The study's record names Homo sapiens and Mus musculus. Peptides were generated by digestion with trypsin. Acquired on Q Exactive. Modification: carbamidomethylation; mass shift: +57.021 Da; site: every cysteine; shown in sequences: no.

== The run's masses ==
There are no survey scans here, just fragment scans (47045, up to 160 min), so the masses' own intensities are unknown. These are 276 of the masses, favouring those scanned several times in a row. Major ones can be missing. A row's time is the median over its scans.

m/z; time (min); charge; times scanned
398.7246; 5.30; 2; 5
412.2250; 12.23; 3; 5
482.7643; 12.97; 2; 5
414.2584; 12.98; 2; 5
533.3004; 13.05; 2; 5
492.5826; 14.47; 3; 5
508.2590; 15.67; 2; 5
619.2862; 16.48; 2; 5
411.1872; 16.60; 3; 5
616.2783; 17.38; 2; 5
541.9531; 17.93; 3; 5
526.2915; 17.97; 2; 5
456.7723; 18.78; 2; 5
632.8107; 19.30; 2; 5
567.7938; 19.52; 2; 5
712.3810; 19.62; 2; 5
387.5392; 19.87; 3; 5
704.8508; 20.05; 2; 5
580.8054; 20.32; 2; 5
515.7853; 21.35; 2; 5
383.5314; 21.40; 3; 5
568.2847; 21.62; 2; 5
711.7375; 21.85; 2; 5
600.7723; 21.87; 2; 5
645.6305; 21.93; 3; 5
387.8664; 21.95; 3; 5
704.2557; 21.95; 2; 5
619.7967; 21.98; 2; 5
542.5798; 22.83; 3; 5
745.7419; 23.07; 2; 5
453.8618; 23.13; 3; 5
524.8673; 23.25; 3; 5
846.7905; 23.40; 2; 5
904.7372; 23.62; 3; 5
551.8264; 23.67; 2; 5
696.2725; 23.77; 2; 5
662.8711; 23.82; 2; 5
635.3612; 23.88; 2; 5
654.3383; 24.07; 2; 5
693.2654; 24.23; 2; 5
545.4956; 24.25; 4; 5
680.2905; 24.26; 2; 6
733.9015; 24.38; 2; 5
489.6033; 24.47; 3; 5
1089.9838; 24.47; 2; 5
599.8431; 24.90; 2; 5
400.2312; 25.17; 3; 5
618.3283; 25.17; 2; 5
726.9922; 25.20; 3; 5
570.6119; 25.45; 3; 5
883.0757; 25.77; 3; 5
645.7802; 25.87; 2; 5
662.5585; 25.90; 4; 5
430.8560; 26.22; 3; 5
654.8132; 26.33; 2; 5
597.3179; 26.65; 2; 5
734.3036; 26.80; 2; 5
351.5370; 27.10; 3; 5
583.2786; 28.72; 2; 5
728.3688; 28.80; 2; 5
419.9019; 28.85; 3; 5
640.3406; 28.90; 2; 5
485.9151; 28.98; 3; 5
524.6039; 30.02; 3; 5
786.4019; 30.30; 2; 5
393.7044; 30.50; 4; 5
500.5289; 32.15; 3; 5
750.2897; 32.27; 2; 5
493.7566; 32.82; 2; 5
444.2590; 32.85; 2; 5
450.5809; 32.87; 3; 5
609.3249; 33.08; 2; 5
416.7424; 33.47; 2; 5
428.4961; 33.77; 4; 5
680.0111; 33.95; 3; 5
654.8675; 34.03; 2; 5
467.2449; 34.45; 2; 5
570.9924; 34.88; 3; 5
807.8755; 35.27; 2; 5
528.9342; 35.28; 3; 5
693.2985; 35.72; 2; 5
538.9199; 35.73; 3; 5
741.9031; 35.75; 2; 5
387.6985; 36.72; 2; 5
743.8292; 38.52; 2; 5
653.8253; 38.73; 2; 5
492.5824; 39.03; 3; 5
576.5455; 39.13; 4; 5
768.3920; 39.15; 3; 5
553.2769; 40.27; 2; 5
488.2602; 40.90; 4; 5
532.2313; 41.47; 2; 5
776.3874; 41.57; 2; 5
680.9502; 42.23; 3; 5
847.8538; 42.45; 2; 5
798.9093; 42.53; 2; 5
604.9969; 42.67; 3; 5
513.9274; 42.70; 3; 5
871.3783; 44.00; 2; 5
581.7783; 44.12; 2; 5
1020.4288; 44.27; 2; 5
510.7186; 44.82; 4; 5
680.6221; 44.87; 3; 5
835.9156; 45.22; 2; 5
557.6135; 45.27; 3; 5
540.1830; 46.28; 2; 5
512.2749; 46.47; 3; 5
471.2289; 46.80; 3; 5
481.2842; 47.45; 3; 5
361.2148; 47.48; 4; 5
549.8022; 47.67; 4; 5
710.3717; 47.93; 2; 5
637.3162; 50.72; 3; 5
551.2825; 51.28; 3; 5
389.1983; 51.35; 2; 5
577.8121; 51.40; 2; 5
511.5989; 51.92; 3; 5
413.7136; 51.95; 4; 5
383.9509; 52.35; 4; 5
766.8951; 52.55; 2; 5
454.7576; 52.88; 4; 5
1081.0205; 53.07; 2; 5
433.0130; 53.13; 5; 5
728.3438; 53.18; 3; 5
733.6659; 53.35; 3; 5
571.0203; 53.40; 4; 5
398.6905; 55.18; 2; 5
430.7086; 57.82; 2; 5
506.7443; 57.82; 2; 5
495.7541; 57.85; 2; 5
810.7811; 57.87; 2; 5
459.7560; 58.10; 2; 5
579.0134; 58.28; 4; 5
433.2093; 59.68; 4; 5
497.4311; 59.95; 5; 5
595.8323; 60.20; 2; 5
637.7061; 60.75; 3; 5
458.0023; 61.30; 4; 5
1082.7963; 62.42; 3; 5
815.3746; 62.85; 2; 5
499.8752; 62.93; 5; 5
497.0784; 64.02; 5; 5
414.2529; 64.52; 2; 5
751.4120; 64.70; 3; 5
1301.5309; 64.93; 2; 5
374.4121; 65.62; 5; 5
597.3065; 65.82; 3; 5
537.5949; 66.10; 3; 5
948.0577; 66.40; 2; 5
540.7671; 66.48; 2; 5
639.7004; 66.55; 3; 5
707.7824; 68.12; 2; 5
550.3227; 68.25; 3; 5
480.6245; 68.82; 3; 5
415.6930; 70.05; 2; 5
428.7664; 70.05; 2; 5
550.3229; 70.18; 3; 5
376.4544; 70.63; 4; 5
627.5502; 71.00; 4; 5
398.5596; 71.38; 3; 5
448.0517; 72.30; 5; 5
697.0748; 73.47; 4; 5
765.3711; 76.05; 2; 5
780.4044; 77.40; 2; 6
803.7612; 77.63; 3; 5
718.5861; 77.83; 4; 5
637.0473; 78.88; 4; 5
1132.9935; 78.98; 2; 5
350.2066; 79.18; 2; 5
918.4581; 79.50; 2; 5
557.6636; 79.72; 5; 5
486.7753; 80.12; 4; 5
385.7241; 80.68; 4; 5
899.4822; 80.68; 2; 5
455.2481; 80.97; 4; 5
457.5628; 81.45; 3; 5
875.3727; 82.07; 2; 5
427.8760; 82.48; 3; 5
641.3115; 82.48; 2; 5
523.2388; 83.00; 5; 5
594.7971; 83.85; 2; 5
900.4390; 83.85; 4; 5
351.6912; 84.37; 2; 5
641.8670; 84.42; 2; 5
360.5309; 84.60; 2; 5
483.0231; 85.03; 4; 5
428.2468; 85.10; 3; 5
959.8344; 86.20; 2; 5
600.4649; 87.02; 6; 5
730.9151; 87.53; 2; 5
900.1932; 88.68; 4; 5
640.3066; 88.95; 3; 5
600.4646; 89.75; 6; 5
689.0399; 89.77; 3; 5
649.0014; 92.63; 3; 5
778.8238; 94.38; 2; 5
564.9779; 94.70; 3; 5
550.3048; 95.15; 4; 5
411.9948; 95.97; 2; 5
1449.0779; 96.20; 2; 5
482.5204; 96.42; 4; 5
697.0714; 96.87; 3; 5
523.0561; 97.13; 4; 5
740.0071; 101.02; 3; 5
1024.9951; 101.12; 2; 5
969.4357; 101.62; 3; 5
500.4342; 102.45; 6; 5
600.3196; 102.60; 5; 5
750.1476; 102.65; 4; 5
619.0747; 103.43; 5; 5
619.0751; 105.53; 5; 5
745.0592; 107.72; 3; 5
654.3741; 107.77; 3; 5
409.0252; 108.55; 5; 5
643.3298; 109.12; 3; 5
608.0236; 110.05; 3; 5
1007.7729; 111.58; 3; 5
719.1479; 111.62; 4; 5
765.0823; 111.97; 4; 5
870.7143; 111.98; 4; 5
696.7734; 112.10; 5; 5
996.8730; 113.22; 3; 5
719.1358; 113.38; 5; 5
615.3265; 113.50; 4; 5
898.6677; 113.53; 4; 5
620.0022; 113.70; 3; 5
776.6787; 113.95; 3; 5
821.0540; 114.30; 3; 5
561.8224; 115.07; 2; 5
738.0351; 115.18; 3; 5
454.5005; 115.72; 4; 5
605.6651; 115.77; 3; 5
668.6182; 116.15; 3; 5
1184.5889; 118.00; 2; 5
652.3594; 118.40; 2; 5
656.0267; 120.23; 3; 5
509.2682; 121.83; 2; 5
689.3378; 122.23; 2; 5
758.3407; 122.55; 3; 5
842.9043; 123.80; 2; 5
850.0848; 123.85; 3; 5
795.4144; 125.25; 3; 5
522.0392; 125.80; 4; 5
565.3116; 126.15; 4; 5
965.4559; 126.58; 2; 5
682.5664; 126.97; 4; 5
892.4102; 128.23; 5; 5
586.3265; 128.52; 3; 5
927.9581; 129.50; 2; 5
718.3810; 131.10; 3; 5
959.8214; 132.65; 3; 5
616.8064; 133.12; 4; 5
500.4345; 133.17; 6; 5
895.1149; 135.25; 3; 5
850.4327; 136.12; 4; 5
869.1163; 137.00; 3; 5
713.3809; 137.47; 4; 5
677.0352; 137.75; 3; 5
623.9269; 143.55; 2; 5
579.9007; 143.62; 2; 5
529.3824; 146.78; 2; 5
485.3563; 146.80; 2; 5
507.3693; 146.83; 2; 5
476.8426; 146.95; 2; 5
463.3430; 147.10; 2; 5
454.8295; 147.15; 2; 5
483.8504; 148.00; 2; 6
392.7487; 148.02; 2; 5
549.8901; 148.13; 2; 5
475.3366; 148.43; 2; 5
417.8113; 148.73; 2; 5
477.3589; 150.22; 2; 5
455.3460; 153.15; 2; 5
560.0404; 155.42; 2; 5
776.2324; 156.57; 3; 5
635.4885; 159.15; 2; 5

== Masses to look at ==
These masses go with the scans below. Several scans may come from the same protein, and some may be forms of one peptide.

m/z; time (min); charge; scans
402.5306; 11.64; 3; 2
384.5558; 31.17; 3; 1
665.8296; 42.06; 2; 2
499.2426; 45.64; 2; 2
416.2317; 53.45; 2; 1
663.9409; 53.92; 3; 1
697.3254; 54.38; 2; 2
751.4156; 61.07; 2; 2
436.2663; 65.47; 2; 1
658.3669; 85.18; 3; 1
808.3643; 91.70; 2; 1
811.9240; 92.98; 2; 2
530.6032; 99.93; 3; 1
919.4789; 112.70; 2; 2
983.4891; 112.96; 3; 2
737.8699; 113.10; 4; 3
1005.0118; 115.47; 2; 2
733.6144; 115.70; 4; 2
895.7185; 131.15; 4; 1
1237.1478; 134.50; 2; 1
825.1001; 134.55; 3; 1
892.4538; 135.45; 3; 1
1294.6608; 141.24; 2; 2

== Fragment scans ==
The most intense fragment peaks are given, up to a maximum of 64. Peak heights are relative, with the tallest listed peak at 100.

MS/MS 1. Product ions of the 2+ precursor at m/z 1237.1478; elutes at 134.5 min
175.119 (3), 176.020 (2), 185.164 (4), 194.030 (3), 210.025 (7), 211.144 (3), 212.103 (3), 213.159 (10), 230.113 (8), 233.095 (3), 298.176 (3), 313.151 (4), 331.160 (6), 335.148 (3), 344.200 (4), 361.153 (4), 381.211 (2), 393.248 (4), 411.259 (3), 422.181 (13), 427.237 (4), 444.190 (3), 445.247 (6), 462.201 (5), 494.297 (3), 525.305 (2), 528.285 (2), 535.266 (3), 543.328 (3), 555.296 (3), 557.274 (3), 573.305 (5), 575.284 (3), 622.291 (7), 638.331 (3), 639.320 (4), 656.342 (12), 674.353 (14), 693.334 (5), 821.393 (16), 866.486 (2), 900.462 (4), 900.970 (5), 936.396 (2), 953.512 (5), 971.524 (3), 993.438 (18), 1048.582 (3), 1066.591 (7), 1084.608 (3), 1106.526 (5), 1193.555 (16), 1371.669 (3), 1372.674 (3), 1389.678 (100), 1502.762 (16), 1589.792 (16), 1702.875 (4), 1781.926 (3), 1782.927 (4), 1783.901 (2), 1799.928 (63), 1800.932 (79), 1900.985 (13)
Leading candidate: VLMTQTPLSLPVSLGDQASISCR
How sure: near certain
Protein: IgE L chain kappa (A0A0D5ZY64, Mus musculus)
Fragment matches: 175.119 [y1], 185.164 [a2], 211.144 [int(PL)], 212.103 [int(TQ-H2O)], 213.159 [b2], 230.113 [int(TQ)], 233.095 [int(MT)], 298.176 [int(PLS)], 313.151 [int(TQT-H2O)], 331.160 [int(TQT)], 335.148 [y2], 344.200 [b3], 361.153 [int(MTQ)], 411.259 [int(PLSL)], 422.181 [y3], 427.237 [b4-H2O], 445.247 [b4], 462.201 [int(MTQT)], 535.266 [y4], 555.296 [b5-H2O], 573.305 [b5], 622.291 [y5], 656.342 [b6-H2O], 674.353 [b6], 693.334 [y6], 821.393 [y7], 866.486 [b8-H2O], 900.462 [y17(2+)], 900.970 [y17(2+) iso1], 953.512 [b9-H2O], 971.524 [b9], 993.438 [y9], 1066.591 [b10-H2O], 1084.608 [b10], 1106.526 [y10], 1193.555 [y11], 1371.669 [y13-H2O], 1372.674 [y13-H2O iso1], 1389.678 [y13], 1502.762 [y14], 1589.792 [y15], 1702.875 [y16], 1781.926 [y17-H2O], 1782.927 [y17-H2O iso1], 1799.928 [y17], 1800.932 [y17 iso1], 1900.985 [y18]

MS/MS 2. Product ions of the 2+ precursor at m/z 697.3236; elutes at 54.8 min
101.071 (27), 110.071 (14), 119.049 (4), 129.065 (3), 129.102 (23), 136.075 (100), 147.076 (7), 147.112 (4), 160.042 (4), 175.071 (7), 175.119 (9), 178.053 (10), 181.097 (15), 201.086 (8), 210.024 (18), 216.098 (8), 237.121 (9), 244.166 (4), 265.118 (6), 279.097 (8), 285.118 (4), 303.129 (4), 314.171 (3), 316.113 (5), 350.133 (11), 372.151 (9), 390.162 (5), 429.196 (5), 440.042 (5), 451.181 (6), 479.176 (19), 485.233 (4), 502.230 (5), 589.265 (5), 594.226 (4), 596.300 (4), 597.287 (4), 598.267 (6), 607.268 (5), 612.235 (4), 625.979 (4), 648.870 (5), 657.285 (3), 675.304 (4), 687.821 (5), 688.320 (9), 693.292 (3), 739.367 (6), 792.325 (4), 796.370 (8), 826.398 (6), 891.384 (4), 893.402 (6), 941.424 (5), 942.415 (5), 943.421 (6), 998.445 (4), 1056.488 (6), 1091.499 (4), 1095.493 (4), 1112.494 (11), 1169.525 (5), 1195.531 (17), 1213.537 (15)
Leading candidate: SSQSLVHSNGNTY
How sure: toss-up
Runners-up: SSQSIVHSNGNTY (toss-up)
These differ only by I and L, which have the same mass.
Protein: IgE L chain kappa (A0A0D5ZY64, Mus musculus)
Fragment matches under the best match: 101.071 [imm Q], 110.071 [imm H], 136.075 [imm Y], 147.076 [a2], 175.071 [b2], 265.118 [y2-H2O], 285.118 [b3-H2O], 303.129 [b3], 372.151 [b4-H2O], 390.162 [b4], 485.233 [b5-H2O], 598.267 [b12-NH3(2+)], 688.320 [parent-H2O(2+)], 739.367 [b7], 792.325 [y7], 826.398 [b8], 891.384 [y8], 1091.499 [y10], 1195.531 [b12-NH3]

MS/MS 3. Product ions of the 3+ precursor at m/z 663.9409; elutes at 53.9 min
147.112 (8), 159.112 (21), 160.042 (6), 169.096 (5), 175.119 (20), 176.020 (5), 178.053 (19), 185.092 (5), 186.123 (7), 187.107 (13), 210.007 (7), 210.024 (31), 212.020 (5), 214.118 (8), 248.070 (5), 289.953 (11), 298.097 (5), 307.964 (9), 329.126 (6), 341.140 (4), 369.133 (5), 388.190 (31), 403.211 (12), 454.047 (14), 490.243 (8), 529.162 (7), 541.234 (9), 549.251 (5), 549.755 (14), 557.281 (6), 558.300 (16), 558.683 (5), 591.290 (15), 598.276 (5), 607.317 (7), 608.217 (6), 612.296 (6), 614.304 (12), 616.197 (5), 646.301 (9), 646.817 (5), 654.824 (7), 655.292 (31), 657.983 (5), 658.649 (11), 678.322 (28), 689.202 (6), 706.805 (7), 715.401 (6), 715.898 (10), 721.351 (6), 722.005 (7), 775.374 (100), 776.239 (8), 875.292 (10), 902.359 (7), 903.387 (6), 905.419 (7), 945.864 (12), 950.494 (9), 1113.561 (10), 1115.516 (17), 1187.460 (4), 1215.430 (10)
Leading candidate: VSCCAHCPNEPSTSPMR
How sure: near certain
Protein: Meiosis regulator and mRNA stability factor 1 (MARF1, Q9Y4F3)
Fragment matches: 159.112 [a2], 169.096 [b2-H2O], 175.119 [y1], 185.092 [int(PS)], 187.107 [b2], 248.070 [int(SC)], 298.097 [int(HC)], 329.126 [b3-H2O], 369.133 [int(CAH)], 388.190 [y7(2+)], 403.211 [y3], 490.243 [y4], 529.162 [int(CCAH)], 549.251 [y10-H2O(2+)], 591.290 [y5], 608.217 [b10(2+)], 678.322 [y6], 706.805 [y12(2+)], 775.374 [y7], 875.292 [b7], 902.359 [y15(2+)], 945.864 [y16(2+)], 1115.516 [y10], 1215.430 [b10]

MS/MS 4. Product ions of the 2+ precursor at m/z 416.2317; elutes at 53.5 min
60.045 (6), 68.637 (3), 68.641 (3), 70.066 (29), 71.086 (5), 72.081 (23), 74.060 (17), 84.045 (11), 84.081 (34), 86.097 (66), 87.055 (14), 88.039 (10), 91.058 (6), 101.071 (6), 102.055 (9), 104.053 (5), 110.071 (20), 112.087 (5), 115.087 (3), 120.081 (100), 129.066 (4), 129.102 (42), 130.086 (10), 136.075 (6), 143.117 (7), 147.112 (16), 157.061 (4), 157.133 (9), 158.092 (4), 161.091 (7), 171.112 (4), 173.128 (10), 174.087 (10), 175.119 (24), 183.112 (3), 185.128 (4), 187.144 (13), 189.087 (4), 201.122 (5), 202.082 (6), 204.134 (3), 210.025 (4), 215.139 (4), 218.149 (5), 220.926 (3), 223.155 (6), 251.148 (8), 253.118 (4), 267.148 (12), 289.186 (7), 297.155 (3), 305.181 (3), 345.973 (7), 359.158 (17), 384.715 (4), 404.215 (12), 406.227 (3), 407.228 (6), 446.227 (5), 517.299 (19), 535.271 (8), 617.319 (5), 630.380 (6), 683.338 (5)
Leading candidate: NSIIDAAK
How sure: near certain
Protein: Meiosis regulator and mRNA stability factor 1 (MARF1, Q9Y4F3)
Fragment matches: 60.045 [imm S], 84.081 [imm K-NH3], 86.097 [imm L/I], 87.055 [a1], 88.039 [imm D], 129.102 [y1-H2O], 130.086 [y1-NH3], 147.112 [y1], 174.087 [a2], 201.122 [y2-NH3], 202.082 [b2], 218.149 [y2], 289.186 [y3], 297.155 [b3-H2O], 404.215 [y4], 407.228 [parent-H2O(2+)], 517.299 [y5], 630.380 [y6]

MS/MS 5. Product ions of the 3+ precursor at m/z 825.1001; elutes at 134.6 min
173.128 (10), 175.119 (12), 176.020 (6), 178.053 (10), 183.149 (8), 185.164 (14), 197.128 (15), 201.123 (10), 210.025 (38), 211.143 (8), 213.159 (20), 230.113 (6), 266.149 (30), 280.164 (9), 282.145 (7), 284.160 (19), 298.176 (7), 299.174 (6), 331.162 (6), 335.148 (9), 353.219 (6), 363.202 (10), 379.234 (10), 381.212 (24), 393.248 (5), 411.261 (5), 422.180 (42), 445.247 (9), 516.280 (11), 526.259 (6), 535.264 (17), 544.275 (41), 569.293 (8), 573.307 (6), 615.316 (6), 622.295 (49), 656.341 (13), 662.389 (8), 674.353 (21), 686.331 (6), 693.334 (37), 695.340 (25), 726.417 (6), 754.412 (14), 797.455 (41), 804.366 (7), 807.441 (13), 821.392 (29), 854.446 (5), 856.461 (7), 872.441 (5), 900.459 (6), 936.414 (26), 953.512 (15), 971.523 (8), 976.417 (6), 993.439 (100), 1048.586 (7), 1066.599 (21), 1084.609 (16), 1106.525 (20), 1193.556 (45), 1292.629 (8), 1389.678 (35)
The same neutral mass as scan 1, at another charge and at about the same time. Shared peaks include that scan's y4, y5, y6, y7, y9, y10, y11 and y13.
Leading candidate: VLMTQTPLSLPVSLGDQASISCR
How sure: near certain
Protein: IgE L chain kappa (A0A0D5ZY64, Mus musculus)
Fragment matches: 173.128 [int(LS-CO)], 175.119 [y1], 183.149 [int(PL-CO)], 185.164 [a2], 197.128 [int(PV)], 201.123 [int(LS)], 211.143 [int(PL)], 213.159 [b2], 230.113 [int(TQ)], 266.149 [int(PVS-H2O)], 280.164 [int(PLS-H2O)], 284.160 [int(PVS)], 298.176 [int(PLS)], 331.162 [int(TQT)], 335.148 [y2], 411.261 [int(PLSL)], 422.180 [y3], 445.247 [b4], 535.264 [y4], 569.293 [int(PVSLGD)], 573.307 [b5], 622.295 [y5], 656.341 [b6-H2O], 674.353 [b6], 686.331 [y13-H2O(2+)], 693.334 [y6], 695.340 [y13(2+)], 804.366 [y7-NH3], 821.392 [y7], 936.414 [y8], 953.512 [b9-H2O], 971.523 [b9], 976.417 [y9-NH3], 993.439 [y9], 1066.599 [b10-H2O], 1084.609 [b10], 1106.525 [y10], 1193.556 [y11], 1292.629 [y12], 1389.678 [y13]

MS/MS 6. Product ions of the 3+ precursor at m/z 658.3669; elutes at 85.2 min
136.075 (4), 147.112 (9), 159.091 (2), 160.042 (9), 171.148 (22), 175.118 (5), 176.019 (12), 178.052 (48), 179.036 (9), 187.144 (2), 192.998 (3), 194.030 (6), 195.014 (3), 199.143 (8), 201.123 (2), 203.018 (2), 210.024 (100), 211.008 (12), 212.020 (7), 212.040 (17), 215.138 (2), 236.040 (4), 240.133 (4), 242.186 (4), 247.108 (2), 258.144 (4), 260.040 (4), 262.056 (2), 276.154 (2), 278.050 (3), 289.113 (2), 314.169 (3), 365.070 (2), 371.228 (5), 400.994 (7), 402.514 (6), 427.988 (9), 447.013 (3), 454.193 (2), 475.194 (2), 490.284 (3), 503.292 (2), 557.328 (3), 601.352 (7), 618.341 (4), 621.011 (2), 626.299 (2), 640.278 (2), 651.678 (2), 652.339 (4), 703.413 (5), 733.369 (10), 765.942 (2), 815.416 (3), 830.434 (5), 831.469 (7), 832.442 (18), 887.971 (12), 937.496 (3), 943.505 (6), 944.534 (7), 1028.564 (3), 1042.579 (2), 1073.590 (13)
Leading candidate: VVDEKTKDLIVDQTIEK
How sure: near certain
Protein: Protein numb homolog (NUMB, P49757)
Fragment matches: 147.112 [y1], 171.148 [a2], 199.143 [b2], 258.144 [y2-H2O], 276.154 [y2], 314.169 [b3], 371.228 [y3-H2O], 490.284 [y4], 618.341 [y5], 733.369 [y6], 765.942 [y13(2+)], 815.416 [y7-NH3], 832.442 [y7], 887.971 [y15(2+)], 937.496 [y16(2+)], 1028.564 [b9]

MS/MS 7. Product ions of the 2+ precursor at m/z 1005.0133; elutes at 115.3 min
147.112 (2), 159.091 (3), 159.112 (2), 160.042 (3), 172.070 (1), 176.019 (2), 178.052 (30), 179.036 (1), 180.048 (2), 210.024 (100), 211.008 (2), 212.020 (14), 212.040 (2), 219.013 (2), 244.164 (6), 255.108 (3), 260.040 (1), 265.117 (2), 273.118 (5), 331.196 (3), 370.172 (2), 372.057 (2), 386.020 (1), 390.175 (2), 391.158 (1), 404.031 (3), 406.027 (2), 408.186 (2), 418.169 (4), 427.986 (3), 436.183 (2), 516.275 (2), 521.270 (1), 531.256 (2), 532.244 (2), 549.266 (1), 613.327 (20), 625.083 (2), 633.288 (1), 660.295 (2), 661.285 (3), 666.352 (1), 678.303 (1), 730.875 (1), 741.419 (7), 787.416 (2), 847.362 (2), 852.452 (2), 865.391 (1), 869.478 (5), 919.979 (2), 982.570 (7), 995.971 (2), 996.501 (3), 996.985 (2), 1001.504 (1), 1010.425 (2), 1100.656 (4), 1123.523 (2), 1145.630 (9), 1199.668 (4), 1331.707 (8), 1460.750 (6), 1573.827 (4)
Leading candidate: GNTYLEWYLQKPGQSPK
How sure: near certain
Protein: IgE L chain kappa (A0A0D5ZY64, Mus musculus)
Fragment matches: 147.112 [y1], 159.091 [imm W], 172.070 [b2], 244.164 [y2], 255.108 [b3-H2O], 273.118 [b3], 331.196 [y3], 370.172 [int(PGQS)], 408.186 [a4], 418.169 [b4-H2O], 436.183 [b4], 516.275 [y5], 521.270 [a5], 531.256 [b5-H2O], 532.244 [b5-NH3], 549.266 [b5], 613.327 [y6], 660.295 [b6-H2O], 661.285 [b6-NH3], 666.352 [y11(2+)], 678.303 [b6], 730.875 [y12(2+)], 741.419 [y7], 787.416 [y13(2+)], 847.362 [b7-NH3], 852.452 [y8-NH3], 869.478 [y8], 982.570 [y9], 996.501 [parent-NH3(2+)], 1010.425 [b8-NH3], 1145.630 [y10], 1331.707 [y11], 1460.750 [y12], 1573.827 [y13]

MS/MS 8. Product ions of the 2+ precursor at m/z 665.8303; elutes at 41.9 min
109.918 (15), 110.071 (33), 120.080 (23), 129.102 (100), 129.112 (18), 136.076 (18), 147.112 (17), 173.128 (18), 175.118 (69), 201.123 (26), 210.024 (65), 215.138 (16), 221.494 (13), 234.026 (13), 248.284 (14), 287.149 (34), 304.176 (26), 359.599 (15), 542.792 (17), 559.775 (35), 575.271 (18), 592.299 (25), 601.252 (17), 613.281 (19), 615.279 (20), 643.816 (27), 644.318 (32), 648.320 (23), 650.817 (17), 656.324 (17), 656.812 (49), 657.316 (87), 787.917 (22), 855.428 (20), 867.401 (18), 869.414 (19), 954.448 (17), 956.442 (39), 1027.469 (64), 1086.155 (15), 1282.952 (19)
Leading candidate: FRASNYQSTTR
How sure: near certain
Protein: Cilia- and flagella-associated protein 20 (CFAP20, Q9Y6A4)
Fragment matches: 120.080 [imm F], 129.112 [imm R], 136.076 [imm Y], 175.118 [y1], 287.149 [b2-NH3], 304.176 [b2], 575.271 [y5-NH3], 592.299 [y5], 656.812 [parent-H2O(2+)], 657.316 [parent-NH3(2+)], 867.401 [b7], 869.414 [y7], 954.448 [b8], 956.442 [y8], 1027.469 [y9]

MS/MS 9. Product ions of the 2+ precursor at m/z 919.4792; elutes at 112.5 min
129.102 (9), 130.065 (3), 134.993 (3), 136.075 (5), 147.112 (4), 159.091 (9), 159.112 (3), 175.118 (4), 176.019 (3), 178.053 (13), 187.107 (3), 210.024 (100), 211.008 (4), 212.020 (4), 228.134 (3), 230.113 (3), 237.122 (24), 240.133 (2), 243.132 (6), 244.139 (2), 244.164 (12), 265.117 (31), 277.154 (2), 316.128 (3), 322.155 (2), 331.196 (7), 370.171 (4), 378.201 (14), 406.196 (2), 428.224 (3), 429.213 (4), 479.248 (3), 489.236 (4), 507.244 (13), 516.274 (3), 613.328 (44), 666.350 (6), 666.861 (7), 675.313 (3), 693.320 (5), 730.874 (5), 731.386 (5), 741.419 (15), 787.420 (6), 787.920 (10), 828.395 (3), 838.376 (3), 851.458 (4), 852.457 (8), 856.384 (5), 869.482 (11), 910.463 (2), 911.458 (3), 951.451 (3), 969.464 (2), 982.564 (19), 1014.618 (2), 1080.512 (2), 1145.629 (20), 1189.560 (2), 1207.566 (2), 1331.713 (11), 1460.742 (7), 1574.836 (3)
Against scan 7, this peptide measures about 171.07 Da lighter. The peaks in common include that scan's y8, y9, y10, y11, y11(2+), y12, y12(2+) and y13(2+). Shifted by that mass: scan 7's b4 to 265.117 (b2 here), b5 to 378.201 (b3 here), b6 to 507.244 (b4 here).
Leading candidate: TYLEWYLQKPGQSPK
How sure: near certain
Protein: IgE L chain kappa (A0A0D5ZY64, Mus musculus)
Fragment matches: 129.102 [y1-H2O], 136.075 [imm Y], 147.112 [y1], 159.091 [imm W], 237.122 [a2], 243.132 [int(LE)], 244.164 [y2], 265.117 [b2], 277.154 [int(YL)], 316.128 [int(EW)], 331.196 [y3], 370.171 [int(PGQS)], 378.201 [b3], 406.196 [int(YLE)], 429.213 [int(LEW)], 479.248 [a4], 489.236 [b4-H2O], 507.244 [b4], 516.274 [y5], 613.328 [y6], 666.350 [y11(2+)], 675.313 [b5-H2O], 693.320 [b5], 730.874 [y12(2+)], 741.419 [y7], 787.420 [y13(2+)], 787.920 [y13(2+) iso1], 838.376 [b6-H2O], 851.458 [y8-H2O], 852.457 [y8-NH3], 856.384 [b6], 869.482 [y8], 910.463 [parent-H2O(2+)], 951.451 [b7-H2O], 969.464 [b7], 982.564 [y9], 1080.512 [b8-NH3], 1145.629 [y10], 1331.713 [y11], 1460.742 [y12]

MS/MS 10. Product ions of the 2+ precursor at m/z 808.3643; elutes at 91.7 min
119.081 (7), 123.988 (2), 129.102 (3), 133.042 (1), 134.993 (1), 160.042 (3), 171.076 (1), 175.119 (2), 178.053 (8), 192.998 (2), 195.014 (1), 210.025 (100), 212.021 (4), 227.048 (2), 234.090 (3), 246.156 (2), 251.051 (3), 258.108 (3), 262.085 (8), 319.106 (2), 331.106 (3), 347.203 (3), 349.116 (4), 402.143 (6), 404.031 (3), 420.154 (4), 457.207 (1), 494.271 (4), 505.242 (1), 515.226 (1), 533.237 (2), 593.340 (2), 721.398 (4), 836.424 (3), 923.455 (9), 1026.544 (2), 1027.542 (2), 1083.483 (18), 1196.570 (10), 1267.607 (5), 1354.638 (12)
Leading candidate: TCSALCSGQVFTQ(+0.98)R
How sure: toss-up
Runners-up: TCSALCSGQ(+0.98)VFTQR (toss-up)
These differ only in where the modification sits.
Protein: Mannan-binding lectin serine protease 2 (MASP2, O00187)
Fragment matches under the best match: 133.042 [imm C(cam)], 175.119 [y1], 234.090 [a2], 262.085 [b2], 319.106 [int(CSA)], 331.106 [b3-H2O], 349.116 [b3], 402.143 [b4-H2O], 420.154 [b4], 505.242 [a5], 515.226 [b5-H2O], 533.237 [b5], 836.424 [y7], 923.455 [y8], 1083.483 [y9], 1196.570 [y10], 1267.607 [y11], 1354.638 [y12]

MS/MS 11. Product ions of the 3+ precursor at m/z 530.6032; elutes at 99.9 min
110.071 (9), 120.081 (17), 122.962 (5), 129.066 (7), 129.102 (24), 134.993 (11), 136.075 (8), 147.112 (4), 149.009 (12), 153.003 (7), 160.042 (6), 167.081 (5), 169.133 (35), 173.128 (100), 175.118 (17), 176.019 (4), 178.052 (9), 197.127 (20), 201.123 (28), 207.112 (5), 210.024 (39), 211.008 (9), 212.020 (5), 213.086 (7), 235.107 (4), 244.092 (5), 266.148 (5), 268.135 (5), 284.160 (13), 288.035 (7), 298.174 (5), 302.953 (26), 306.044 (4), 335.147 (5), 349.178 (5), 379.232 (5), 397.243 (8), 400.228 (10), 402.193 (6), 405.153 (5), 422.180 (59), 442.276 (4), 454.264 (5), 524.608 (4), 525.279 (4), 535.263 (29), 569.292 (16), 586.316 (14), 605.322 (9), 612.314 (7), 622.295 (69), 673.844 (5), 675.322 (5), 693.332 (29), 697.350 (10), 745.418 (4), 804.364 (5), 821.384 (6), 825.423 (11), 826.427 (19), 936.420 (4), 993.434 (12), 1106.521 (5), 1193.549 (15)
Compared with scan 5, this peptide measures about 883.49 Da lighter. Shared peaks include that scan's y4, y5, y6, y7, y8, y9, y10 and y11. Shifted by that mass: that scan's b10 to 201.123 (b2 here).
Leading candidate: SLPVSLGDQASISCR
How sure: near certain
Protein: IgE L chain kappa (A0A0D5ZY64, Mus musculus)
Fragment matches: 169.133 [int(PV-CO)], 173.128 [a2], 175.118 [y1], 197.127 [int(PV)], 201.123 [b2], 244.092 [int(DQ)], 266.148 [int(PVS-H2O)], 268.135 [y4(2+)], 284.160 [int(PVS)], 298.174 [b3], 335.147 [y2], 379.232 [b4-H2O], 397.243 [b4], 402.193 [y7-H2O(2+)], 405.153 [y3-NH3], 422.180 [y3], 454.264 [int(PVSLG)], 535.263 [y4], 569.292 [int(PVSLGD)], 622.295 [y5], 675.322 [y6-H2O], 693.332 [y6], 804.364 [y7-NH3], 821.384 [y7], 936.420 [y8], 993.434 [y9], 1106.521 [y10], 1193.549 [y11]

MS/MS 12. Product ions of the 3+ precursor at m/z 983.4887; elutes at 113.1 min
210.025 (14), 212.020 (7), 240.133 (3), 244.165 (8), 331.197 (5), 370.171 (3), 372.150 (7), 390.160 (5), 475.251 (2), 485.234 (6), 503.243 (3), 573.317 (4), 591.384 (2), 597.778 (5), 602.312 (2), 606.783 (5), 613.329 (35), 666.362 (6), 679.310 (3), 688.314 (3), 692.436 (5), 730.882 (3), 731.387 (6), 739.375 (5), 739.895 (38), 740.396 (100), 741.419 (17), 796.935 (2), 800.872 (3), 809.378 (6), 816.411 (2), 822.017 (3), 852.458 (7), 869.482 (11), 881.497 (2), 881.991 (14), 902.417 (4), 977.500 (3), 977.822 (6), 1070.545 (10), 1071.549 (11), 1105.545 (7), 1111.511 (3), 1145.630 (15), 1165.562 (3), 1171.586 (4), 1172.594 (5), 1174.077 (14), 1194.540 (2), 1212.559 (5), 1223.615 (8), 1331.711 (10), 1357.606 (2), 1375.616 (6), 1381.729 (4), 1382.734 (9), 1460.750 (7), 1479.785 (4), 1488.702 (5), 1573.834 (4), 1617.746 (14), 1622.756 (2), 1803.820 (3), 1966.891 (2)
Compared with scan 7, the neutral mass is about 939.43 Da heavier. Recurring here: scan 7's y7, y8, y10, y11, y11(2+), y12, y12(2+) and y13. Shifted by that mass: that scan's b2 to 1111.511 (b11 here), b3 to 1212.559 (b12 here), b4 to 1375.616 (b13 here), b5 to 1488.702 (b14 here), b6 to 1617.746 (b15 here).
Leading candidate: SSQSIVHSNGNTYLEWYLQKPGQSPK
How sure: near certain
Protein: IgE L chain kappa (A0A0D5ZY64, Mus musculus)
Fragment matches: 244.165 [y2], 331.197 [y3], 370.171 [int(PGQS)], 372.150 [b4-H2O], 390.160 [b4], 475.251 [a5], 485.234 [b5-H2O], 503.243 [b5], 573.317 [y10(2+)], 597.778 [b12-H2O(2+)], 602.312 [b6], 606.783 [b12(2+)], 613.329 [y6], 666.362 [y11(2+)], 679.310 [b13-H2O(2+)], 688.314 [b13(2+)], 730.882 [y12(2+)], 731.387 [y12(2+) iso1], 739.375 [b7], 741.419 [y7], 809.378 [b15(2+)], 852.458 [y8-NH3], 869.482 [y8], 902.417 [b16(2+)], 1105.545 [y19(2+)], 1111.511 [b11], 1145.630 [y10], 1165.562 [y20-NH3(2+)], 1174.077 [y20(2+)], 1194.540 [b12-H2O], 1212.559 [b12], 1223.615 [y21(2+)], 1331.711 [y11], 1357.606 [b13-H2O], 1375.616 [b13], 1460.750 [y12], 1488.702 [b14], 1573.834 [y13], 1617.746 [b15], 1803.820 [b16], 1966.891 [b17]

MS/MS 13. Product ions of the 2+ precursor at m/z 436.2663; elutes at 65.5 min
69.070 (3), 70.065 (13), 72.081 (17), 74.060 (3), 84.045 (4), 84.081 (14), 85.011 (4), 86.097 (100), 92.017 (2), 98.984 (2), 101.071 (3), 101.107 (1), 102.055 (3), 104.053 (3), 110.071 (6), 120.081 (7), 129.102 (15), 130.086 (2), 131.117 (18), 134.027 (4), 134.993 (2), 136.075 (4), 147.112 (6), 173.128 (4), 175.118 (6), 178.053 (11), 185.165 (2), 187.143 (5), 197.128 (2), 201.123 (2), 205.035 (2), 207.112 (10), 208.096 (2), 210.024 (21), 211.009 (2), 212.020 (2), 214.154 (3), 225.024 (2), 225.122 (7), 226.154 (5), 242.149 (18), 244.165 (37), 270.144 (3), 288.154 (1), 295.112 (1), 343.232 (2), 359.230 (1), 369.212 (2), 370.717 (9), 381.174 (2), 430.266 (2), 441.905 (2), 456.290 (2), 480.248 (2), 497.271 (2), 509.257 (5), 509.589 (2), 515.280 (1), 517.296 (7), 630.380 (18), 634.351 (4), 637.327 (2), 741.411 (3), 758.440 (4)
Leading candidate: IQLSSVPK
How sure: near certain
Protein: Meiosis regulator and mRNA stability factor 1 (MARF1, Q9Y4F3)
Fragment matches: 70.065 [imm P], 72.081 [imm V], 84.045 [imm Q-NH3], 84.081 [imm K-NH3], 86.097 [imm L/I], 101.071 [imm Q], 101.107 [imm K], 129.102 [y1-H2O], 130.086 [y1-NH3], 147.112 [y1], 173.128 [int(LS-CO)], 197.128 [int(VP)], 201.123 [int(LS)], 214.154 [a2], 225.122 [b2-NH3], 226.154 [y2-H2O], 242.149 [b2], 244.165 [y2], 270.144 [int(LSS-H2O)], 288.154 [int(LSS)], 343.232 [y3], 370.717 [y7-H2O(2+)], 430.266 [y4], 517.296 [y5], 630.380 [y6], 741.411 [y7-NH3], 758.440 [y7]

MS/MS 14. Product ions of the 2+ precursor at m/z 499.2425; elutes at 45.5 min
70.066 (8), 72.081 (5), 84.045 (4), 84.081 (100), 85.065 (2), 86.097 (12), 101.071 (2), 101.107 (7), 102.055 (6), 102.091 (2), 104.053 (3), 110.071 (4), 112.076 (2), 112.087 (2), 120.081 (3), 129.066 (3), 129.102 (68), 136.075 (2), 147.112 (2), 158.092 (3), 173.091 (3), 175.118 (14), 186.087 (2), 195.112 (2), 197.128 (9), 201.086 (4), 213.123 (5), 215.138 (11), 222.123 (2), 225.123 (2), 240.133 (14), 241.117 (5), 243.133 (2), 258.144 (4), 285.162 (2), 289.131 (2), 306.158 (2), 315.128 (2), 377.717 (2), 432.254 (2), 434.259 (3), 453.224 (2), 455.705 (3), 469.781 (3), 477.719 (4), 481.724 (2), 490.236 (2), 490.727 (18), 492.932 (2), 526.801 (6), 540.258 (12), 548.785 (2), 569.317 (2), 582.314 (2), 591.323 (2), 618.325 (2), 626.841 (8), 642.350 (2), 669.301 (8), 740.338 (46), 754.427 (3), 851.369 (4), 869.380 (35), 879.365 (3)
Leading candidate: KEAESFMR
How sure: near certain
Protein: Mannan-binding lectin serine protease 2 (MASP2, O00187)
Fragment matches: 84.045 [imm E-H2O], 84.081 [imm K-NH3], 101.107 [a1], 102.055 [imm E], 104.053 [imm M], 112.087 [imm R-NH3], 120.081 [imm F], 158.092 [y1-NH3], 175.118 [y1], 240.133 [b2-H2O], 241.117 [b2-NH3], 258.144 [b2], 289.131 [y2-NH3], 306.158 [y2], 453.224 [y3], 490.236 [parent-H2O(2+)], 490.727 [parent-NH3(2+)], 540.258 [y4], 669.301 [y5], 740.338 [y6], 851.369 [y7-H2O], 869.380 [y7]

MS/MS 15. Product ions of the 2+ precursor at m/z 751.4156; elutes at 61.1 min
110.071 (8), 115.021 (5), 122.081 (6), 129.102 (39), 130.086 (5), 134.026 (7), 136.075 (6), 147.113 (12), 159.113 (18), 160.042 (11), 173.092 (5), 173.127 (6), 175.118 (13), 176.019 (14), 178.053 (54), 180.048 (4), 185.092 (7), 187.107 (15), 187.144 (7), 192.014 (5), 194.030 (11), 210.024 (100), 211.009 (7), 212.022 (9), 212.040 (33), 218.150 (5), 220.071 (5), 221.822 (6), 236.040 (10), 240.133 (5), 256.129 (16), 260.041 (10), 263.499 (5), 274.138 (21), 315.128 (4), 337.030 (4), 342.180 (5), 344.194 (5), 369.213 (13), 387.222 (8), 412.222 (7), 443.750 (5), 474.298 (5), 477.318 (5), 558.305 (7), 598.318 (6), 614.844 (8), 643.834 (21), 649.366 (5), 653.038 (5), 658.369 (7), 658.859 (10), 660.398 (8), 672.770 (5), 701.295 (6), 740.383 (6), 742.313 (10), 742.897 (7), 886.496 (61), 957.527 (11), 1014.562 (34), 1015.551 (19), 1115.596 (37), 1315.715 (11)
Leading candidate: SVSLTGAPESVQKAK
How sure: near certain
Protein: Far upstream element-binding protein 2 (KHSRP, Q92945)
Fragment matches: 129.102 [y1-H2O], 130.086 [y1-NH3], 147.113 [y1], 159.113 [a2], 187.107 [b2], 218.150 [y2], 256.129 [b3-H2O], 274.138 [b3], 369.213 [b4-H2O], 387.222 [b4], 443.750 [y8(2+)], 474.298 [y4], 558.305 [y11(2+)], 598.318 [b7-H2O], 614.844 [y12(2+)], 649.366 [y13-H2O(2+)], 658.369 [y13(2+)], 660.398 [y6], 742.897 [parent-NH3(2+)], 886.496 [y8], 957.527 [y9], 1014.562 [y10], 1115.596 [y11], 1315.715 [y13]

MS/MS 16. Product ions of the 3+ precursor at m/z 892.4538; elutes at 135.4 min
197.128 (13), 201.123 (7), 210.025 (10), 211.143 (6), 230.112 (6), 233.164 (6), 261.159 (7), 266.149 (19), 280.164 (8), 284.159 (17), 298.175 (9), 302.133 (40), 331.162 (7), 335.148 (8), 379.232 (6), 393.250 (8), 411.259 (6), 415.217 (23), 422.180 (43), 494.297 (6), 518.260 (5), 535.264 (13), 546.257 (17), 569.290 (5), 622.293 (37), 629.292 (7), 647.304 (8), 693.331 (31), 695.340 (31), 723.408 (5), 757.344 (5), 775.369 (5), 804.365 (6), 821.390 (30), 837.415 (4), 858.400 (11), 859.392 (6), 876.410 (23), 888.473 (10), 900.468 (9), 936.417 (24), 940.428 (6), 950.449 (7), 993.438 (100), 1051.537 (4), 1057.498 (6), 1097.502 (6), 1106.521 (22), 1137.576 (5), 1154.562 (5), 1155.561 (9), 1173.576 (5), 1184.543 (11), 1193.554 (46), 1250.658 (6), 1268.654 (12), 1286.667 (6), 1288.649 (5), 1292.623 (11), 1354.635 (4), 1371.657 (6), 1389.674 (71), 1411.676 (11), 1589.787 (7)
Against scan 1, the neutral mass is about 202.06 Da heavier. The peaks in common include scan 1's y6, y7, y9, y10, y11, y13, y15 and y17(2+). Shifted by that mass: scan 1's b2 to 415.217 (b4 here), b3 to 546.257 (b5 here), b4 to 647.304 (b6 here), b5 to 775.369 (b7 here), b6 to 876.410 (b8 here).
Leading candidate: SDVLMTQTPLSLPVSLGDQASISCR
How sure: near certain
Protein: IgE L chain kappa (A0A0D5ZY64, Mus musculus)
Fragment matches: 197.128 [int(PV)], 201.123 [int(LS)], 211.143 [int(PL)], 230.112 [int(TQ)], 266.149 [int(PVS-H2O)], 280.164 [int(PLS-H2O)], 284.159 [int(PVS)], 298.175 [int(PLS)], 302.133 [b3], 331.162 [int(TQT)], 335.148 [y2], 411.259 [int(PLSL)], 415.217 [b4], 422.180 [y3], 518.260 [a5], 535.264 [y4], 546.257 [b5], 569.290 [int(PVSLGD)], 622.293 [y5], 629.292 [b6-H2O], 647.304 [b6], 693.331 [y6], 695.340 [y13(2+)], 757.344 [b7-H2O], 775.369 [b7], 804.365 [y7-NH3], 821.390 [y7], 858.400 [b8-H2O], 876.410 [b8], 900.468 [y17(2+)], 936.417 [y8], 993.438 [y9], 1106.521 [y10], 1155.561 [b11-H2O], 1173.576 [b11], 1193.554 [y11], 1268.654 [b12-H2O], 1286.667 [b12], 1292.623 [y12], 1371.657 [y13-H2O], 1389.674 [y13], 1589.787 [y15]

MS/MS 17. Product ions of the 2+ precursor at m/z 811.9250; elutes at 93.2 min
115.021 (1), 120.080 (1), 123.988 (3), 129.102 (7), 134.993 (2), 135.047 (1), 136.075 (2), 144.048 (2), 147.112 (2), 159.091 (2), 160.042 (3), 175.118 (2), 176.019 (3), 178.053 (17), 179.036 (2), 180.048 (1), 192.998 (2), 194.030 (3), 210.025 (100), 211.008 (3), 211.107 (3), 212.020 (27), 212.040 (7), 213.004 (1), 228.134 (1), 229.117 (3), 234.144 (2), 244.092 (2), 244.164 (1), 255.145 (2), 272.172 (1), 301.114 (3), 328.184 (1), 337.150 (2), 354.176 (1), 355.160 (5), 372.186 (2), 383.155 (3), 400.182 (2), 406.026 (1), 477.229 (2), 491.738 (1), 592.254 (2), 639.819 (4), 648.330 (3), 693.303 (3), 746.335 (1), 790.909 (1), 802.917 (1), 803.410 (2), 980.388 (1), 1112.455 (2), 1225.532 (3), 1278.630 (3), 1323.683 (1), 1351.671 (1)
Leading candidate: unknown

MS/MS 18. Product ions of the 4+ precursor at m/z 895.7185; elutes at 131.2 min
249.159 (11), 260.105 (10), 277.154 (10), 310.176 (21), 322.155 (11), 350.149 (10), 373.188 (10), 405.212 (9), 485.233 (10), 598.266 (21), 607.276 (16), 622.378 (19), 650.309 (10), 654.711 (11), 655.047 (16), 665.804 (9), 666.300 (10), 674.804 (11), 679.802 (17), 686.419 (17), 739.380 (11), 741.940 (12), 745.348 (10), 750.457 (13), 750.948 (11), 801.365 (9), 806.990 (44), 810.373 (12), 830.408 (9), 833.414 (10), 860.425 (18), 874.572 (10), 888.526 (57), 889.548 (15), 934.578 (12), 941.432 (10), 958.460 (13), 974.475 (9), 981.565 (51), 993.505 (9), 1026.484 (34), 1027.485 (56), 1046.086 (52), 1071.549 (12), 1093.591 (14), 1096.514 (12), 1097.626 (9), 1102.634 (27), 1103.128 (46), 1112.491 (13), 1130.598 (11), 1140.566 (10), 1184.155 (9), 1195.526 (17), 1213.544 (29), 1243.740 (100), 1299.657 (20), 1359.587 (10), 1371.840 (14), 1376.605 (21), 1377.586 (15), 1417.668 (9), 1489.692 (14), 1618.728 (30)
Leading candidate: SSQSIVHSN(+0.98)GNTYLEWYLQKPGQSPKLLIYK
How sure: very likely
Protein: IgE L chain kappa (A0A0D5ZY64, Mus musculus)
Fragment matches: 249.159 [int(YL-CO)], 277.154 [int(YL)], 310.176 [y2], 322.155 [int(WY-CO)], 350.149 [int(WY)], 405.212 [int(YLQ)], 485.233 [b5-H2O], 598.266 [b12-H2O(2+)], 607.276 [b12(2+)], 622.378 [y11(2+)], 654.711 [y16(3+)], 655.047 [y16(3+) iso1], 679.802 [b13-H2O(2+)], 686.419 [y12(2+)], 739.380 [b7], 741.940 [y13-NH3(2+)], 745.348 [b14(2+)], 750.457 [y13(2+)], 801.365 [b15-NH3(2+)], 806.990 [y14(2+)], 874.572 [y7], 888.526 [y15(2+)], 941.432 [b9], 981.565 [y16(2+)], 993.505 [y25(3+)], 1046.086 [y17(2+)], 1096.514 [b19-NH3(2+)], 1102.634 [y18(2+)], 1103.128 [y18(2+) iso1], 1112.491 [b11], 1184.155 [y19(2+)], 1195.526 [b12-H2O], 1213.544 [b12], 1243.740 [y11], 1359.587 [b13-NH3], 1371.840 [y12], 1376.605 [b13], 1489.692 [b14], 1618.728 [b15]

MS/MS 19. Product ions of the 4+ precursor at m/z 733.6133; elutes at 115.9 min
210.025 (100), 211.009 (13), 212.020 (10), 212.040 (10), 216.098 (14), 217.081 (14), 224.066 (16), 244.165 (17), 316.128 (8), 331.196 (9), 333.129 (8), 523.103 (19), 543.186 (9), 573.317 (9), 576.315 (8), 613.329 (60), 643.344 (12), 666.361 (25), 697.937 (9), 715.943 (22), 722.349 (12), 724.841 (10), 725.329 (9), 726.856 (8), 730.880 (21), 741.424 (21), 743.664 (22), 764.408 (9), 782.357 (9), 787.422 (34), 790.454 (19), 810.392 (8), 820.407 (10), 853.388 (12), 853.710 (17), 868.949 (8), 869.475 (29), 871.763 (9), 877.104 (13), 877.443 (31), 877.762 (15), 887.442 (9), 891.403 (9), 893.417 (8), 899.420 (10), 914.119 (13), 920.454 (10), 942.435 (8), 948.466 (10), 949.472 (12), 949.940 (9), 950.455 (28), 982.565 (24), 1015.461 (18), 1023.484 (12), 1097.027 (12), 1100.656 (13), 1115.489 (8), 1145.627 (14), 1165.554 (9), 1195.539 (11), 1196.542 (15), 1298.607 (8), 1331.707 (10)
Leading candidate: SSQSIVHSN(-17.03)GNTYLEWYLQKPGQSPK
How sure: long shot
Runners-up: SSQSIVHSNGN(-17.03)TYLEWYLQKPGQSPK (long shot)
These differ only in where the modification sits.
Protein: IgE L chain kappa (A0A0D5ZY64, Mus musculus), if the peptide is right
Fragment matches under the best match: 244.165 [y2], 331.196 [y3], 573.317 [y10(2+)], 613.329 [y6], 666.361 [y11(2+)], 722.349 [b7-NH3], 730.880 [y12(2+)], 741.424 [y7], 787.422 [y13(2+)], 810.392 [y21(3+)], 868.949 [y14(2+)], 869.475 [y8], 877.104 [y23(3+)], 877.443 [y23(3+) iso1], 982.565 [y9], 1097.027 [y19(2+)], 1145.627 [y10], 1165.554 [y20(2+)], 1195.539 [b12], 1196.542 [b12 iso1], 1331.707 [y11]

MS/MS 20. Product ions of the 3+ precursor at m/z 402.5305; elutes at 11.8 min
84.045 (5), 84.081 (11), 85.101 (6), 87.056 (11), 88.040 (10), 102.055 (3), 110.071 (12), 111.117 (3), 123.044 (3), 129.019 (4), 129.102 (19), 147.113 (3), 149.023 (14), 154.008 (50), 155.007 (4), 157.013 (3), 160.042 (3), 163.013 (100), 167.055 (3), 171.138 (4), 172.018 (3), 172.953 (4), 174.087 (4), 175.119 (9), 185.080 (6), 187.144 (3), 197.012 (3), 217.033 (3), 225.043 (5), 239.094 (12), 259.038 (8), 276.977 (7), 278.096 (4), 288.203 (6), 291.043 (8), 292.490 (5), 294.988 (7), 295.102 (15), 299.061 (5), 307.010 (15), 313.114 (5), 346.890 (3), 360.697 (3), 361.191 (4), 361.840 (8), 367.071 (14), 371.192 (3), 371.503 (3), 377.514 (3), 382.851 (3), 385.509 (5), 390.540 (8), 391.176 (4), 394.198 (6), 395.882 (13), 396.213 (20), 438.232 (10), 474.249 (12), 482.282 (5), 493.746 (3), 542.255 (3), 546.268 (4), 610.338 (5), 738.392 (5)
Leading candidate: NSEHQQGHLR
How sure: near certain
Protein: Meiosis regulator and mRNA stability factor 1 (MARF1, Q9Y4F3)
Fragment matches: 84.045 [imm E-H2O], 87.056 [a1], 102.055 [imm E], 110.071 [imm H], 174.087 [a2], 175.119 [y1], 288.203 [y2], 292.490 [y7(3+)], 313.114 [b3-H2O], 361.191 [y6-NH3(2+)], 438.232 [y7(2+)], 482.282 [y4], 493.746 [y8-H2O(2+)], 546.268 [y9(2+)], 610.338 [y5], 738.392 [y6]

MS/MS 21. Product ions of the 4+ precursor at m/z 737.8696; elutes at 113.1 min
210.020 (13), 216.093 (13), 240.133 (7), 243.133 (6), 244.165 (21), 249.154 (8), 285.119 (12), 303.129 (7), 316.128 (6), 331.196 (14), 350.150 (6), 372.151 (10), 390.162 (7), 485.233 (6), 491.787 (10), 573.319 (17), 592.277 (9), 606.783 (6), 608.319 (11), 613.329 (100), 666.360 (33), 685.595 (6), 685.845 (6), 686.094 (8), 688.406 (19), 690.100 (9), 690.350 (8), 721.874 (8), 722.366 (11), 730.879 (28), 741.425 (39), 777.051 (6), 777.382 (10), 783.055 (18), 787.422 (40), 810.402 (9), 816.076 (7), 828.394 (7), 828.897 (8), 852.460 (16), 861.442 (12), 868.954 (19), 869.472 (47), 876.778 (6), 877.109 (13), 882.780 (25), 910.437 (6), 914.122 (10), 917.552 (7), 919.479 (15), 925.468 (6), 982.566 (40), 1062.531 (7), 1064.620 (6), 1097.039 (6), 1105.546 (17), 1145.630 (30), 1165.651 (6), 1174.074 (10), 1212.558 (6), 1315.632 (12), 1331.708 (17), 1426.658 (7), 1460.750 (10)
Same neutral mass as scan 12, in a different charge state and at about the same time. Recurring here: that scan's y10, y10(2+), y11, y11(2+), y12, y12(2+), y19(2+) and y20(2+).
Leading candidate: SSQSIVHSNGNTYLEWYLQKPGQSPK
How sure: near certain
Protein: IgE L chain kappa (A0A0D5ZY64, Mus musculus)
Fragment matches: 243.133 [int(LE)], 244.165 [y2], 285.119 [b3-H2O], 303.129 [b3], 316.128 [int(EW)], 331.196 [y3], 350.150 [int(WY)], 372.151 [b4-H2O], 390.162 [b4], 485.233 [b5-H2O], 491.787 [y9(2+)], 573.319 [y10(2+)], 592.277 [int(YLEW)], 606.783 [b12(2+)], 613.329 [y6], 666.360 [y11(2+)], 721.874 [y12-H2O(2+)], 722.366 [y12-NH3(2+)], 730.879 [y12(2+)], 741.425 [y7], 783.055 [y20(3+)], 787.422 [y13(2+)], 816.076 [y21(3+)], 852.460 [y8-NH3], 868.954 [y14(2+)], 882.780 [y23(3+)], 919.479 [y15(2+)], 925.468 [y24(3+)], 982.566 [y9], 1097.039 [y19-NH3(2+)], 1105.546 [y19(2+)], 1145.630 [y10], 1174.074 [y20(2+)], 1212.558 [b12], 1331.708 [y11], 1460.750 [y12]

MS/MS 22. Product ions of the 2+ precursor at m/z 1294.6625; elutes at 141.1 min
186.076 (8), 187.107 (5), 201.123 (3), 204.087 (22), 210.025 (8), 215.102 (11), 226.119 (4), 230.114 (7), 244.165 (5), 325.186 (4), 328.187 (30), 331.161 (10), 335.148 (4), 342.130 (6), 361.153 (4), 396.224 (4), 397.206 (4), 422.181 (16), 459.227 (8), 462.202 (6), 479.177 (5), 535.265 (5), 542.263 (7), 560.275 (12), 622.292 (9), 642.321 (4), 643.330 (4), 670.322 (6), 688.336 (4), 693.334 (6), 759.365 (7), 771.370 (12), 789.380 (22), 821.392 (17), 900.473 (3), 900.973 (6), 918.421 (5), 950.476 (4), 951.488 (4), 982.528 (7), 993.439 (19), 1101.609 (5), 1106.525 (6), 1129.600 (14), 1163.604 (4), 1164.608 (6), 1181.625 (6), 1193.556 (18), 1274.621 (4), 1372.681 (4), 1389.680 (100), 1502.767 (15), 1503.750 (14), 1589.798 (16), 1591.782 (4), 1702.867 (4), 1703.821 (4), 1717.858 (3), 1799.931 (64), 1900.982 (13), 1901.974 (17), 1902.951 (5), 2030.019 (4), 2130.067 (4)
Relative to scan 16, this peptide measures about 87.03 Da lighter. The peaks in common include that scan's y6, y7, y9, y10, y11, y13, y15 and y17(2+). Moved by the same mass: scan 16's b3 to 215.102 (b2 here), b4 to 328.187 (b3 here), b5 to 459.227 (b4 here), b6 to 560.275 (b5 here), b7 to 688.336 (b6 here).
Leading candidate: DVLMTQTPLSLPVSLGDQASISCR
How sure: likely
Runners-up: DIVMTQTPLSLPVSLGDQASISCR (long shot)
The evidence is split between these peptides.
Protein: IgE L chain kappa (A0A0D5ZY64, Mus musculus), if the peptide is right
Fragment matches under the best match: 187.107 [a2], 201.123 [int(LS)], 215.102 [b2], 230.114 [int(TQ)], 328.187 [b3], 331.161 [int(TQT)], 335.148 [y2], 361.153 [int(MTQ)], 422.181 [y3], 459.227 [b4], 462.202 [int(MTQT)], 535.265 [y4], 542.263 [b5-H2O], 560.275 [b5], 622.292 [y5], 670.322 [b6-H2O], 688.336 [b6], 693.334 [y6], 771.370 [b7-H2O], 789.380 [b7], 821.392 [y7], 900.473 [y17(2+)], 900.973 [y17(2+) iso1], 993.439 [y9], 1106.525 [y10], 1181.625 [b11-H2O], 1193.556 [y11], 1274.621 [y12-H2O], 1389.680 [y13], 1502.767 [y14], 1589.798 [y15], 1702.867 [y16], 1799.931 [y17], 1900.982 [y18], 1901.974 [y18 iso1], 2130.067 [y20]

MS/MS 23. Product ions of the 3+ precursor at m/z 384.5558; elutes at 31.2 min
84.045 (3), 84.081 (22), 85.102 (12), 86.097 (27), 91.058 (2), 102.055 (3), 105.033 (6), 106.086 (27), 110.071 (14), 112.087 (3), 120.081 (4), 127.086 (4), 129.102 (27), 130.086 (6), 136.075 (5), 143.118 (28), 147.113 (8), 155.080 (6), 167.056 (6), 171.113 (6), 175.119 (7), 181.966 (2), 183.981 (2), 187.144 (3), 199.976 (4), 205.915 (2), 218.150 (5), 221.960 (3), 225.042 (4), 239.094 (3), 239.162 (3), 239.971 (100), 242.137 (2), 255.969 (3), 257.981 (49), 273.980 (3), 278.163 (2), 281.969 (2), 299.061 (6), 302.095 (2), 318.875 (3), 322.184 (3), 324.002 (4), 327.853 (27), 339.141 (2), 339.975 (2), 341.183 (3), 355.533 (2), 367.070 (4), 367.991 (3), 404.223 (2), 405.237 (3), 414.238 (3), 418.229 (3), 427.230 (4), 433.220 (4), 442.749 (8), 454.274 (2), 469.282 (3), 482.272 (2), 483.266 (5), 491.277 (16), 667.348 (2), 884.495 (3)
Leading candidate: GLPGSGKTHVAK
How sure: near certain
Protein: YLP motif-containing protein 1 (YLPM1, P49750)
Fragment matches: 84.081 [imm K-NH3], 86.097 [imm L/I], 110.071 [imm H], 129.102 [y1-H2O], 130.086 [y1-NH3], 143.118 [a2], 147.113 [y1], 171.113 [b2], 218.150 [y2], 278.163 [y5(2+)], 327.853 [y10(3+)], 341.183 [b8-NH3(2+)], 405.237 [y8-H2O(2+)], 414.238 [y8(2+)], 418.229 [b9(2+)], 427.230 [int(PGSGK)], 442.749 [y9(2+)], 454.274 [y4], 482.272 [y10-H2O(2+)], 491.277 [y10(2+)], 884.495 [y9]

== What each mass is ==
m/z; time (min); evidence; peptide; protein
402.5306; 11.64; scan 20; NSEHQQGHLR; MARF1
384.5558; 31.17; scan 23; GLPGSGKTHVAK; YLPM1
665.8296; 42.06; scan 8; FRASNYQSTTR; CFAP20
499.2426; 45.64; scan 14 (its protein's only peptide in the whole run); KEAESFMR; MASP2 (rests on one peptide)
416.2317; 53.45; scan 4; NSIIDAAK; MARF1
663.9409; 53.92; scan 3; VSCCAHCPNEPSTSPMR; MARF1
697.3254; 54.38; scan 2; SSQSLVHSNGNTY (I or L uncertain); IgE L chain kappa (A0A0D5ZY64)
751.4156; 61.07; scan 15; SVSLTGAPESVQKAK; KHSRP
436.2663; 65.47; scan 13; IQLSSVPK; MARF1
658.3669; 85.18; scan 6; VVDEKTKDLIVDQTIEK; NUMB
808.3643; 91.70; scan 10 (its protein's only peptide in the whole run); TCSALCSGQVFTQ(+0.98)R (site uncertain); MASP2 (rests on one peptide)
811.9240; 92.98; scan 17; unknown; -
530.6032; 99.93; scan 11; SLPVSLGDQASISCR; IgE L chain kappa (A0A0D5ZY64)
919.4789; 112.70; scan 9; TYLEWYLQKPGQSPK; IgE L chain kappa (A0A0D5ZY64)
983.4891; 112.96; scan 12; SSQSIVHSNGNTYLEWYLQKPGQSPK; IgE L chain kappa (A0A0D5ZY64)
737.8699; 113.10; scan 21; SSQSIVHSNGNTYLEWYLQKPGQSPK; IgE L chain kappa (A0A0D5ZY64)
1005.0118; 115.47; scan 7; GNTYLEWYLQKPGQSPK; IgE L chain kappa (A0A0D5ZY64)
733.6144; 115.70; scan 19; SSQSIVHSN(-17.03)GNTYLEWYLQKPGQSPK (only a guess); IgE L chain kappa (A0A0D5ZY64), if the peptide is right
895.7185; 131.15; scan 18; SSQSIVHSN(+0.98)GNTYLEWYLQKPGQSPKLLIYK; IgE L chain kappa (A0A0D5ZY64)
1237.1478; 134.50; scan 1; VLMTQTPLSLPVSLGDQASISCR; IgE L chain kappa (A0A0D5ZY64)
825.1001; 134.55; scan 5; VLMTQTPLSLPVSLGDQASISCR; IgE L chain kappa (A0A0D5ZY64)
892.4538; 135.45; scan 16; SDVLMTQTPLSLPVSLGDQASISCR; IgE L chain kappa (A0A0D5ZY64)
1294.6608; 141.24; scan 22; DVLMTQTPLSLPVSLGDQASISCR (uncertain); IgE L chain kappa (A0A0D5ZY64), if the peptide is right

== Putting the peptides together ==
- Scans 1, 2, 5, 7, 9, 11, 12, 16, 18 and 21: 8 peptides of IgE L chain kappa (A0A0D5ZY64, Mus musculus). These scans cover residues 19-74 of its 238 residues. Scans 19 and 22 may belong here too.
- Scans 3, 4, 13 and 20: 4 peptides of Meiosis regulator and mRNA stability factor 1 (MARF1, Q9Y4F3). These scans cover residues 91-115, 281-288 and 664-673 of its 1742 residues.
- Scans 10 and 14: 2 peptides of Mannan-binding lectin serine protease 2 (MASP2, O00187). These scans cover residues 179-192 and 556-563 of its 686 residues.